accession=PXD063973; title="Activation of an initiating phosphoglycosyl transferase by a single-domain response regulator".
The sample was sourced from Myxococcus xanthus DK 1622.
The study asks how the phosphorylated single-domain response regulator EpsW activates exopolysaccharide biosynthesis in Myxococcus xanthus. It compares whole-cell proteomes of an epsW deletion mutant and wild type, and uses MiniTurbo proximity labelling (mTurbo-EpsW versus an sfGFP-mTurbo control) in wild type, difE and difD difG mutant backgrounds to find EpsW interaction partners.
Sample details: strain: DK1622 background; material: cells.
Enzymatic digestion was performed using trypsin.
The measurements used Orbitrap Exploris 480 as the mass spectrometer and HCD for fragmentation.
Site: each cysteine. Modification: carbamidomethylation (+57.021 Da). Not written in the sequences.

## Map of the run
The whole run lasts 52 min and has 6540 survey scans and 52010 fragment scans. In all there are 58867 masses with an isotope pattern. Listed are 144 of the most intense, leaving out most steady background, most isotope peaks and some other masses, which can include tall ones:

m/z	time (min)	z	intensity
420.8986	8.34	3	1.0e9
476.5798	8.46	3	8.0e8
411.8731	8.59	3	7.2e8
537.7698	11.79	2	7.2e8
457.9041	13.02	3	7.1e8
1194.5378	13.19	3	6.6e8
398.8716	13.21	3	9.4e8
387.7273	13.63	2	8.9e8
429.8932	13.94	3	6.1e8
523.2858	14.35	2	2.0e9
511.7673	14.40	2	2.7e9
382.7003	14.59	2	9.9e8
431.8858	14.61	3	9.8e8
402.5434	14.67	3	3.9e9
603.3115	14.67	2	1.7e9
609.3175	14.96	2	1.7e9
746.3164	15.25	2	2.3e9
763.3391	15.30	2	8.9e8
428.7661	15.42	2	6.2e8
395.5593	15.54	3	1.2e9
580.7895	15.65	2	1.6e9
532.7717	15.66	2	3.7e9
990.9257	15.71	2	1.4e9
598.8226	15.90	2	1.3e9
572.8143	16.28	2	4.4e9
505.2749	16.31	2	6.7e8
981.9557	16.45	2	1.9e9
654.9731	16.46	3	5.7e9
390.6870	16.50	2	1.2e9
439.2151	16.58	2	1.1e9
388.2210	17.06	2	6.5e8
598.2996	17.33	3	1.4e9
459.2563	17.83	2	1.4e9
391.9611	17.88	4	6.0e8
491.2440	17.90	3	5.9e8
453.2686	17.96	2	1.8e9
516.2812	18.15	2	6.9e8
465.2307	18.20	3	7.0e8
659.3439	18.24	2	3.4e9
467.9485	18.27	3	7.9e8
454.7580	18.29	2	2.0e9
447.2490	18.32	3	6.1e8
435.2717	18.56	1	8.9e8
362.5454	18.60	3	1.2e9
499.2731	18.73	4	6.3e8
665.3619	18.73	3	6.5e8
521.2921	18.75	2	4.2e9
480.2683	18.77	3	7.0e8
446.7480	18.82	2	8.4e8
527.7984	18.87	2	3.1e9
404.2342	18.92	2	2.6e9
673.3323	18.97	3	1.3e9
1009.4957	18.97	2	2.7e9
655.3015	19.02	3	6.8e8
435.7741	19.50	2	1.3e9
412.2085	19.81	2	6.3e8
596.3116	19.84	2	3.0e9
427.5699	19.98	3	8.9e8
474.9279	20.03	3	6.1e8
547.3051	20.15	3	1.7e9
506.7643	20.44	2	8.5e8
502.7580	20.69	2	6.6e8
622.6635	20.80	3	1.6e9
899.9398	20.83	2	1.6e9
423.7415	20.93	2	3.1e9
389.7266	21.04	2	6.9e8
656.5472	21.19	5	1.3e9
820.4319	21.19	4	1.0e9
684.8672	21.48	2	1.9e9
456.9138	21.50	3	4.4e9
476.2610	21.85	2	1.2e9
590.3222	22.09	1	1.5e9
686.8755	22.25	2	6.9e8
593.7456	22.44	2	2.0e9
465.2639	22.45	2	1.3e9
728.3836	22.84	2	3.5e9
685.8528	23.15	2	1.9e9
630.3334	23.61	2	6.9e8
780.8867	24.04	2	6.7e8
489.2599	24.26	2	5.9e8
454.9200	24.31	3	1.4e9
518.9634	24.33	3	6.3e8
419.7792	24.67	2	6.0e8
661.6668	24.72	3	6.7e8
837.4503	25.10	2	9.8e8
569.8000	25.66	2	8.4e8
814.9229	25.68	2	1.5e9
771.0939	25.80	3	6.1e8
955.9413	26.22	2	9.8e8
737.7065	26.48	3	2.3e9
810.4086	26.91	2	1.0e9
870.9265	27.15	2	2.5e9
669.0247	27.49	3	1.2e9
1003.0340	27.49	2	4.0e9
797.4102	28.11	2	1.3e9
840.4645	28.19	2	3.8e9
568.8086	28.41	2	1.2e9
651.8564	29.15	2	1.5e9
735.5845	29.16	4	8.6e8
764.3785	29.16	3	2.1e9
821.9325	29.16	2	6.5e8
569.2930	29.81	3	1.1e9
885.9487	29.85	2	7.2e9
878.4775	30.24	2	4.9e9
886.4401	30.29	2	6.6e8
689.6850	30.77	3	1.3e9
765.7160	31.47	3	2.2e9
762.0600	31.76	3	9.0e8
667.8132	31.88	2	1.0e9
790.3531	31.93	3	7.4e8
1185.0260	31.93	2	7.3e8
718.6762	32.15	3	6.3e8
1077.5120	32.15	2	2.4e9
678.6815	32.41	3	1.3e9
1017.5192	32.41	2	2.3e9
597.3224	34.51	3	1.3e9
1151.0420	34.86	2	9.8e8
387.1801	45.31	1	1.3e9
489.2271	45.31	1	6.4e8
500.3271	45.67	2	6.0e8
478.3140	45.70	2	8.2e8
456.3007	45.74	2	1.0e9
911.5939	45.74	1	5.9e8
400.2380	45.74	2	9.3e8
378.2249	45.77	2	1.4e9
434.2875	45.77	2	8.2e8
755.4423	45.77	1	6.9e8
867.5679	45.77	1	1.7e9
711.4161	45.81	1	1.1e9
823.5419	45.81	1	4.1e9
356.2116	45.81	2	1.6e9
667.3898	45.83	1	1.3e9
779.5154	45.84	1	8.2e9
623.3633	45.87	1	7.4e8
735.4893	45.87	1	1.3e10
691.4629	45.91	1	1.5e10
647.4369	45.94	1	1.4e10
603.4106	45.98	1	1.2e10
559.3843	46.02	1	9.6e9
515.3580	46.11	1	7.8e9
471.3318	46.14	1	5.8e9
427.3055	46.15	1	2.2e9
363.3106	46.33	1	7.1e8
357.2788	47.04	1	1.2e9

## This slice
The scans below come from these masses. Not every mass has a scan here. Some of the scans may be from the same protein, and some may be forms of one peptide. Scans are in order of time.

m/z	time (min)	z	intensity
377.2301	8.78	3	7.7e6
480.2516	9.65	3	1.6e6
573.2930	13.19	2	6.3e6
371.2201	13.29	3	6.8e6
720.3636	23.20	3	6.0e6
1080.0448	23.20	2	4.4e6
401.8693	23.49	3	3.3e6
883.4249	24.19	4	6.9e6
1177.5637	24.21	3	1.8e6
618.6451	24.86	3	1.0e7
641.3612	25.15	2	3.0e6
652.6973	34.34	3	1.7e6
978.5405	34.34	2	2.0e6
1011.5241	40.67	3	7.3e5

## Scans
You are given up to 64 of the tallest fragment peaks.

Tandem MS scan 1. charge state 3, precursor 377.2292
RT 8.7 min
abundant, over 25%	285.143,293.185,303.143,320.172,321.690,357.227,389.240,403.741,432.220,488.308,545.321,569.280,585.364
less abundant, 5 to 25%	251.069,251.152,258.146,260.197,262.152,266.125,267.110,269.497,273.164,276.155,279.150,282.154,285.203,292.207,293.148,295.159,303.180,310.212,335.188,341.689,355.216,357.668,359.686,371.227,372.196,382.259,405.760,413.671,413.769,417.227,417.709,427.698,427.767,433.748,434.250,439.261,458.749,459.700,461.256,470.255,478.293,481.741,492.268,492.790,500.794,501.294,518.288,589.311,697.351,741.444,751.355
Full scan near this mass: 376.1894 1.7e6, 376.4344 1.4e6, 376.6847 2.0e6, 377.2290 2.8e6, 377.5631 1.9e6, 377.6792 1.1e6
Suggested sequence: YRPKPVIEK
Probability correct: 0.99
Fragment ions: {"y2-H2O+": 258.146, "b4++": 273.164, "y2+": 276.155, "y5++": 293.185, "b2-NH3+": 303.143, "internal-PVI": 310.212, "b2+": 320.172, "b5++": 321.690, "y6++": 357.227, "b6++": 371.227, "internal-RPK": 382.259, "y3+": 389.240, "y7++": 405.760, "b3+": 417.227, "b7++": 427.767, "y4+": 488.308, "b4+": 545.321, "y5+": 585.364, "b6+": 741.444}

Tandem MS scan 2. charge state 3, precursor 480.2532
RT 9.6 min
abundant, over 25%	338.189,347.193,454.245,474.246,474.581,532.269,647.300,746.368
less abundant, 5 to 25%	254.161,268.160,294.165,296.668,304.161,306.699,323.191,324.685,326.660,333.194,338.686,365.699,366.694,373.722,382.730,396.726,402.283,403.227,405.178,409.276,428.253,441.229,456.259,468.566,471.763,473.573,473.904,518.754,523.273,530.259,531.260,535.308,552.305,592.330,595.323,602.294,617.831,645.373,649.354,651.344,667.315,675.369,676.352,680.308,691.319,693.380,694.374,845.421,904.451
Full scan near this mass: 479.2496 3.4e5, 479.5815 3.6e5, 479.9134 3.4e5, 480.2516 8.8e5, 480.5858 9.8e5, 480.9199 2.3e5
Suggested sequence: HRIQGTVDEVER
Probability correct: 0.99
Fragment ions: {"b4++": 268.160, "b2+": 294.165, "b5++": 296.668, "y2+": 304.161, "b6-H2O++": 338.189, "b6-NH3++": 338.686, "b6++": 347.193, "b7++": 396.726, "y3+": 403.227, "b8++": 454.245, "p-H2O+++": 474.246, "p-NH3+++": 474.581, "b9++": 518.754, "y4+": 532.269, "b4+": 535.308, "b5+": 592.330, "y5+": 647.300, "y11++": 651.344, "b6-H2O+": 675.369, "b6-NH3+": 676.352, "b6+": 693.380, "y6+": 746.368, "y8+": 904.451}

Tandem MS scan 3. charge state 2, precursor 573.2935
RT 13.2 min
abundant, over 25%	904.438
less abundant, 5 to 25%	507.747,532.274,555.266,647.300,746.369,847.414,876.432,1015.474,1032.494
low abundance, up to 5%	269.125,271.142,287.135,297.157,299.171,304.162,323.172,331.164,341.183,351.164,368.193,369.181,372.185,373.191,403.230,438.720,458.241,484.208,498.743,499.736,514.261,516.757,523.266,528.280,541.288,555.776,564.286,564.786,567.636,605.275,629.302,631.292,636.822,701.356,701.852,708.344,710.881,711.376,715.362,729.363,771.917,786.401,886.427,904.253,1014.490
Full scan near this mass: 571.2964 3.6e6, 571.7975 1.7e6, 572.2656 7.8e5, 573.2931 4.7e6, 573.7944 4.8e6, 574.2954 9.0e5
Compared with scan 2, the neutral mass is about 293.17 Da lighter. The peaks in common include scan 2's y2+, y3+, y4+, y5+, y6+ and y8+. Moved by the same mass: that scan's b5+ to 299.171 (b3+ here).
Suggested sequence: IQGTVDEVER
Probability correct: 0.99
Fragment ions: {"y2-NH3+": 287.135, "b3+": 299.171, "y2+": 304.162, "y3+": 403.230, "y9-H2O++": 507.747, "y4-H2O+": 514.261, "y9++": 516.757, "y4+": 532.274, "p-H2O++": 564.286, "p-NH3++": 564.786, "y5+": 647.300, "y6+": 746.369, "y7+": 847.414, "y8-H2O+": 886.427, "y8+": 904.438, "y9-H2O+": 1014.490, "y9-NH3+": 1015.474, "y9+": 1032.494}

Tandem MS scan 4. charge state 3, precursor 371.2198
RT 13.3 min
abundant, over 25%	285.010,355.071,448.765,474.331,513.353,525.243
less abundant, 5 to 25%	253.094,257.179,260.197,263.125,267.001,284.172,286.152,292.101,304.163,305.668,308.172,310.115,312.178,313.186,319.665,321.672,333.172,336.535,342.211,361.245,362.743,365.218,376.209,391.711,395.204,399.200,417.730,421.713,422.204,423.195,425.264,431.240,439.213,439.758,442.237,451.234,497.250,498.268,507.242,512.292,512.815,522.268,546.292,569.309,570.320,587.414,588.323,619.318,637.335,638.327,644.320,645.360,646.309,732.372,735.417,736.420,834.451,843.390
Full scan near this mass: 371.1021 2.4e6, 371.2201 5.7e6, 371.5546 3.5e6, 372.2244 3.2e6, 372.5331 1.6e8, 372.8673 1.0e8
Suggested sequence: SKGDHIITLK
Probability correct: 0.99
Fragment ions: {"y2+": 260.197, "b5++": 263.125, "b6++": 319.665, "y9+++": 342.211, "y3+": 361.245, "y6++": 362.743, "p-H2O+++": 365.218, "b7++": 376.209, "b8-H2O++": 417.730, "y8-H2O++": 439.758, "y8++": 448.765, "y4+": 474.331, "a5+": 497.250, "y9++": 512.815, "b5+": 525.243, "y5+": 587.414, "b6+": 638.327, "b8-H2O+": 834.451}
Likely co-fragmented peptide: GHDIVYIHR (3+), giving b3+ 310.115, y2+ 312.178, y3+ 425.264, b5+ 522.268, y4+ 588.323

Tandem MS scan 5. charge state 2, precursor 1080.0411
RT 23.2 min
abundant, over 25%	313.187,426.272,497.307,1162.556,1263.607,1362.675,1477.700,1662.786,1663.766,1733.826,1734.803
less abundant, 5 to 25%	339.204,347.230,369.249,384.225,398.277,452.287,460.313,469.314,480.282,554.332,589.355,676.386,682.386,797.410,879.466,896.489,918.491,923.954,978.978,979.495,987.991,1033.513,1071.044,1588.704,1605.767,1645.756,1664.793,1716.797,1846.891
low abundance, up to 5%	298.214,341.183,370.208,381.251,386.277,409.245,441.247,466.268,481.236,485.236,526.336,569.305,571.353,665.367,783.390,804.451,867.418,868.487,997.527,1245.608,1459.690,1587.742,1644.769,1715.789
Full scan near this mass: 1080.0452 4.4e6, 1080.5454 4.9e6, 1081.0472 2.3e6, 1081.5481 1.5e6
Suggested sequence: LAQLAGQDVTEDNQSELLSK
Probability correct: 0.99
Fragment ions: {"b3+": 313.187, "y3+": 347.230, "internal-QLAG": 370.208, "internal-AQLA": 384.225, "a4+": 398.277, "b4-NH3+": 409.245, "b4+": 426.272, "y4+": 460.313, "a5+": 469.314, "b5-NH3+": 480.282, "b5+": 497.307, "a6+": 526.336, "b6+": 554.332, "y5-H2O+": 571.353, "y5+": 589.355, "b7-NH3+": 665.367, "y6+": 676.386, "b7+": 682.386, "b8+": 797.410, "y7+": 804.451, "y16++": 867.418, "a9+": 868.487, "b9-NH3+": 879.466, "b9+": 896.489, "y8+": 918.491, "y17++": 923.954, "y18-H2O++": 978.978, "y18++": 987.991, "b10+": 997.527, "y9+": 1033.513, "p-H2O++": 1071.044, "y10+": 1162.556, "y11-H2O+": 1245.608, "y11+": 1263.607, "y12+": 1362.675, "y13-H2O+": 1459.690, "y13+": 1477.700, "y14-H2O+": 1587.742, "y14+": 1605.767, "y15-H2O+": 1644.769, "y15-NH3+": 1645.756, "y15+": 1662.786, "y16-H2O+": 1715.789, "y16-NH3+": 1716.797, "y16+": 1733.826, "y17+": 1846.891}

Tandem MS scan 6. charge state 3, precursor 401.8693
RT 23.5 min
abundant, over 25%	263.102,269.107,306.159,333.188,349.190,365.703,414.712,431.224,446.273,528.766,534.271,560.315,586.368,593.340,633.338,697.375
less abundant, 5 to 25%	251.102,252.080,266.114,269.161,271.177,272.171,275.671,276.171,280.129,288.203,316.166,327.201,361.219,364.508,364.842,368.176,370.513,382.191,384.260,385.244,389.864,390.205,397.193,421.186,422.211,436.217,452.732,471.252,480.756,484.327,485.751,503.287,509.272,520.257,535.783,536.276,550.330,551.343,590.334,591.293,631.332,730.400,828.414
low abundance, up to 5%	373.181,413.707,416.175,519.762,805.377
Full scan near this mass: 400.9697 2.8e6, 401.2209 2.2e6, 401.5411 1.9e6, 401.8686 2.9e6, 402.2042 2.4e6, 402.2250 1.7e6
Suggested sequence: FDLMHGINTR
Probability correct: 0.99
Fragment ions: {"b2+": 263.102, "y6++": 349.190, "y3-NH3+": 373.181, "internal-LMH": 382.191, "y3+": 390.205, "y7++": 414.712, "internal-HGIN": 422.211, "y8++": 471.252, "y9-H2O++": 519.762, "y9-NH3++": 520.257, "y9++": 528.766, "y5+": 560.315, "y6+": 697.375, "y7+": 828.414}

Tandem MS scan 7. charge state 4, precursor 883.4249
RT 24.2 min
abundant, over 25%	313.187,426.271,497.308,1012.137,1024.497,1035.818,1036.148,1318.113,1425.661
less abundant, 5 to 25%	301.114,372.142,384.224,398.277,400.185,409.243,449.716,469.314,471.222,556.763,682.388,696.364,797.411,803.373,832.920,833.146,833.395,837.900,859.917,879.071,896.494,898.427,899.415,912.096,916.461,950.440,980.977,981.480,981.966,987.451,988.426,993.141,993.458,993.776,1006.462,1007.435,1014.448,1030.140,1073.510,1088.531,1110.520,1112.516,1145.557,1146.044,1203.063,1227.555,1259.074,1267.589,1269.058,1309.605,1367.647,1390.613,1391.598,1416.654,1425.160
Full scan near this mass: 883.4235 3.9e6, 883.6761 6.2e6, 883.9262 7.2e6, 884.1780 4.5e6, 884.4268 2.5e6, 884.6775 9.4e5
Relative to scan 5, the neutral mass is about 1371.60 Da heavier. Shared peaks include scan 5's b3+, b4+, b5+, b7+, b8+ and b9+.
Suggested sequence: LAQLAGQDVTEDNQSELLSKYDVDSDETYRK
Probability correct: 0.99
Fragment ions: {"internal-GQD": 301.114, "b3+": 313.187, "internal-AQLA": 384.224, "a4+": 398.277, "internal-GQDV": 400.185, "b4-NH3+": 409.243, "b4+": 426.271, "y7++": 449.716, "a5+": 469.314, "b5+": 497.308, "y9++": 556.763, "b7+": 682.388, "y5+": 696.364, "b8+": 797.411, "y13++": 803.373, "y14++": 859.917, "y22+++": 879.071, "b9+": 896.494, "y7+": 898.427, "y23+++": 912.096, "y15++": 916.461, "y24+++": 950.440, "y16++": 980.977, "y16++ 13C": 981.480, "y25+++": 993.141, "y26+++": 1012.137, "y17++": 1024.497, "y27+++": 1035.818, "y27+++ 13C": 1036.148, "y28+++": 1073.510, "y18++": 1088.531, "y9+": 1112.516, "y19++": 1145.557, "y20++": 1203.063, "y10+": 1227.555, "y21-NH3++": 1259.074, "y21++": 1267.589, "y22-NH3++": 1309.605, "y22++": 1318.113, "y23++": 1367.647, "y11+": 1390.613, "y24-NH3++": 1416.654, "y24++": 1425.160, "y24++ 13C": 1425.661}

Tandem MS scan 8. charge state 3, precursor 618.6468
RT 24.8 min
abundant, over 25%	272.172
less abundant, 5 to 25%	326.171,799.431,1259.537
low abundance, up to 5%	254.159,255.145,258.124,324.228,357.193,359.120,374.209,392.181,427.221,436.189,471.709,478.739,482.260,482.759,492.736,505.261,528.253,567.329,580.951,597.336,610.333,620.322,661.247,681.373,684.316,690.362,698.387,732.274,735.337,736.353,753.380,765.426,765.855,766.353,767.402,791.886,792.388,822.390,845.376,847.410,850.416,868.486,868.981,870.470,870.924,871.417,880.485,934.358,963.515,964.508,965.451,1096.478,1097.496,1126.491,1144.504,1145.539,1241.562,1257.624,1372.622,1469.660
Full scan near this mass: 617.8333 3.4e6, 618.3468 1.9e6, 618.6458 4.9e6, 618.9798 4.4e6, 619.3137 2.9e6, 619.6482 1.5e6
Suggested sequence: LPIYMDNHATTPLDPR
Probability correct: 0.99
Fragment ions: {"y2-NH3+": 255.145, "y2+": 272.172, "b3+": 324.228, "internal-PLD": 326.171, "internal-PIY": 374.209, "y8-NH3++": 427.221, "b8++": 492.736, "b9++": 528.253, "y15+++": 580.951, "y5+": 597.336, "y6+": 698.387, "y13++": 765.855, "y13++ 13C": 766.353, "b14++": 791.886, "b14++ 13C": 792.388, "y7+": 799.431, "y14++": 822.390, "b7+": 847.410, "y8+": 870.470, "y15++": 870.924}

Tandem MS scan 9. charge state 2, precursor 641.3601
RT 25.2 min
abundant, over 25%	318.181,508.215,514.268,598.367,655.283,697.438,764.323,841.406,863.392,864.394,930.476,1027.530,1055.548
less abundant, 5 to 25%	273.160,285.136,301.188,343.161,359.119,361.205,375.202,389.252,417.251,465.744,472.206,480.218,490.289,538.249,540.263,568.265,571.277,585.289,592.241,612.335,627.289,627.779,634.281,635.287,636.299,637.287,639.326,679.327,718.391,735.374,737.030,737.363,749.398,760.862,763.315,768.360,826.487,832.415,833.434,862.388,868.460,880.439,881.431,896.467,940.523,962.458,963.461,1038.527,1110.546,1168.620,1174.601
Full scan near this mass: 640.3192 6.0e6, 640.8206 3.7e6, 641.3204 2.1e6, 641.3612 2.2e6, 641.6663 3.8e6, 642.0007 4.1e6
Suggested sequence: ILDNEVPVLNR
Probability correct: 0.99
Fragment ions: {"internal-LDN": 343.161, "internal-DNE": 359.119, "internal-LDNE": 472.206, "b5-NH3+": 568.265, "b5+": 585.289, "y5+": 598.367, "y6+": 697.438, "y7+": 826.487, "y8+": 940.523, "y9-NH3+": 1038.527, "y9+": 1055.548, "y10+": 1168.620}
Likely co-fragmented peptide: KIPDSAHFPPDIDTLEK (3+), giving y4+ 490.289, b6+ 612.335, b7+ 749.398, b8+ 896.467, y8+ 930.476, y9+ 1027.530, y10+ 1174.601

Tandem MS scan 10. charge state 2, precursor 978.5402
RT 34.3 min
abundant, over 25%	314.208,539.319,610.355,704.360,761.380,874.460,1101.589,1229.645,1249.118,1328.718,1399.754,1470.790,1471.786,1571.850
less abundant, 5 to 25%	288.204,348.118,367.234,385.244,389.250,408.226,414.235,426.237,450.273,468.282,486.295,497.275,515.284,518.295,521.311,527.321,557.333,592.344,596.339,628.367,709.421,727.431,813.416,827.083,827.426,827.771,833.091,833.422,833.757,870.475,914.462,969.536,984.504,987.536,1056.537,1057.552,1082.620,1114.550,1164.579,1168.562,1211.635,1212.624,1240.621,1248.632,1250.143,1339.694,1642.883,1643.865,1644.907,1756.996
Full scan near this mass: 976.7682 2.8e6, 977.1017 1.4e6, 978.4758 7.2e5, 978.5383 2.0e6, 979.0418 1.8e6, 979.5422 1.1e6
Suggested sequence: TVIATAAVQNLLGGEETIR
Probability correct: 0.99
Fragment ions: {"y2+": 288.204, "b3+": 314.208, "b4-H2O+": 367.234, "b4+": 385.244, "y3+": 389.250, "b5-H2O+": 468.282, "b5+": 486.295, "y4+": 518.295, "b6-H2O+": 539.319, "b6+": 557.333, "b7-H2O+": 610.355, "b7+": 628.367, "y6+": 704.360, "b8-H2O+": 709.421, "b8+": 727.431, "y7+": 761.380, "y16-NH3++": 813.416, "y8+": 874.460, "b10+": 969.536, "y9+": 987.536, "b11+": 1082.620, "y10+": 1101.589, "y11-H2O+": 1211.635, "y11-NH3+": 1212.624, "y11+": 1229.645, "y12+": 1328.718, "y13+": 1399.754, "y14+": 1470.790, "y14+ 13C": 1471.786, "y15+": 1571.850, "y16+": 1642.883}

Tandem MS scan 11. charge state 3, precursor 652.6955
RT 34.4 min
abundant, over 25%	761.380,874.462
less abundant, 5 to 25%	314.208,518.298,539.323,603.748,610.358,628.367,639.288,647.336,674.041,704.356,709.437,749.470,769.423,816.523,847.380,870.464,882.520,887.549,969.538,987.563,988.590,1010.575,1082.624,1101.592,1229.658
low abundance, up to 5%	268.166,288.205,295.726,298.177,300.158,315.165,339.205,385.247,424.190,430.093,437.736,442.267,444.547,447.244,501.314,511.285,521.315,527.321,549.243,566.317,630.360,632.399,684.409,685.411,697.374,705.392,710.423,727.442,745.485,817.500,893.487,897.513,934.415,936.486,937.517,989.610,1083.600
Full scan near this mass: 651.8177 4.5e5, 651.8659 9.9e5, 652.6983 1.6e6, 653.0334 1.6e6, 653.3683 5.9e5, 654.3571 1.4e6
The same neutral mass as scan 10, at another charge and at about the same time. Recurring here: that scan's b11+, y2+, y4+, y6+, y7+, y8+, y10+ and y11+.
Suggested sequence: TVIATAAVQNLLGGEETIR
Probability correct: 0.99
Fragment ions: {"y2+": 288.205, "b3+": 314.208, "y5-H2O++": 315.165, "b4+": 385.247, "y8++": 437.736, "y4+": 518.298, "b6-H2O+": 539.323, "b7-H2O+": 610.358, "b7+": 628.367, "y5+": 647.336, "y6+": 704.356, "b8-H2O+": 709.437, "b8+": 727.442, "y7+": 761.380, "y8+": 874.462, "b10+": 969.538, "y9+": 987.563, "b11+": 1082.624, "y10+": 1101.592, "y11+": 1229.658}

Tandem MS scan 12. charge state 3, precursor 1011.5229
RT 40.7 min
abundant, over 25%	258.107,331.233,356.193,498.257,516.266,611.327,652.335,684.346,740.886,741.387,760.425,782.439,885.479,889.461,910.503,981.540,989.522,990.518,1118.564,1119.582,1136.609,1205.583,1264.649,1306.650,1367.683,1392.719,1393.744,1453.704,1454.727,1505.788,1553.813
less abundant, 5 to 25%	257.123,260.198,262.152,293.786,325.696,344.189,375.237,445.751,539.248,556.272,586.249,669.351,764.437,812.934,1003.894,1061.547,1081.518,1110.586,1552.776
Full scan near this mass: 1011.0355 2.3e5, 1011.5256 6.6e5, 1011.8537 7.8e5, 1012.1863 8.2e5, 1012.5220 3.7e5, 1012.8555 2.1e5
Suggested sequence: QQVAELIGAAEQEIVFTSGATESDNLAIK
Probability correct: 0.99
Fragment ions: {"b2+": 257.123, "internal-EQ": 258.107, "y2+": 260.198, "y3+": 331.233, "b3+": 356.193, "b5-NH3+": 539.248, "b5+": 556.272, "b6-NH3+": 652.335, "b6+": 669.351, "y7+": 760.425, "b7-H2O+": 764.437, "b7+": 782.439, "y8+": 889.461, "b9+": 910.503, "b10+": 981.540, "y9+": 990.518, "y10+": 1061.547, "b11+": 1110.586, "y11+": 1118.564, "y12+": 1205.583, "y13+": 1306.650, "b13+": 1367.683, "y14+": 1453.704, "y15+": 1552.776}
Likely co-fragmented peptide: TATELIQQFGDVETLLSR (2+), giving y2+ 262.152, y3+ 375.237, b5+ 516.266, y9+ 989.522, y11+ 1264.649, y12+ 1392.719, y13+ 1505.788

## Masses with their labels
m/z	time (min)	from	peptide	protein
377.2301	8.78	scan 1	YRPKPVIEK	Uncharacterized protein (Q1D9C8)
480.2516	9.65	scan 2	HRIQGTVDEVER	Uncharacterized protein (Q1D9C8)
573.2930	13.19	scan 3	IQGTVDEVER	Uncharacterized protein (Q1D9C8)
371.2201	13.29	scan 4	SKGDHIITLK	iscS
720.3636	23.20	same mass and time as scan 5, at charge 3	LAQLAGQDVTEDNQSELLSK	iscS
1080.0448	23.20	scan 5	LAQLAGQDVTEDNQSELLSK	iscS
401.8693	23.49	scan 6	FDLMHGINTR	Oxidoreductase, short chain dehydrogenase/reductase family (Q1CW00)
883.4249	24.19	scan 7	LAQLAGQDVTEDNQSELLSKYDVDSDETYRK	iscS
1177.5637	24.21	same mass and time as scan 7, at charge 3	LAQLAGQDVTEDNQSELLSKYDVDSDETYRK	iscS
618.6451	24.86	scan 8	LPIYMDNHATTPLDPR	iscS
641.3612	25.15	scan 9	ILDNEVPVLNR	Uncharacterized protein (Q1D9C8)
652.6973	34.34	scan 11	TVIATAAVQNLLGGEETIR	Oxidoreductase, short chain dehydrogenase/reductase family (Q1CW00)
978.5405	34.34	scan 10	TVIATAAVQNLLGGEETIR	Oxidoreductase, short chain dehydrogenase/reductase family (Q1CW00)
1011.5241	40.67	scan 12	QQVAELIGAAEQEIVFTSGATESDNLAIK	iscS

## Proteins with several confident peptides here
- Scans 1, 2, 3 and 9: 4 peptides of Uncharacterized protein (MXAN_2526, Q1D9C8). These scans cover residues 7-18, 57-65 and 156-166 of its 175 residues.
- Scans 4, 5, 7, 8 and 12: 5 peptides of Cysteine desulfurase IscS (iscS, Q1D2G6). These scans cover residues 8-23, 59-87, 95-104 and 133-163 of its 458 residues.
- Scans 6, 10 and 11: 2 peptides of Oxidoreductase, short chain dehydrogenase/reductase family (MXAN_7310, Q1CW00). These scans cover residues 114-123 and 196-214 of its 273 residues.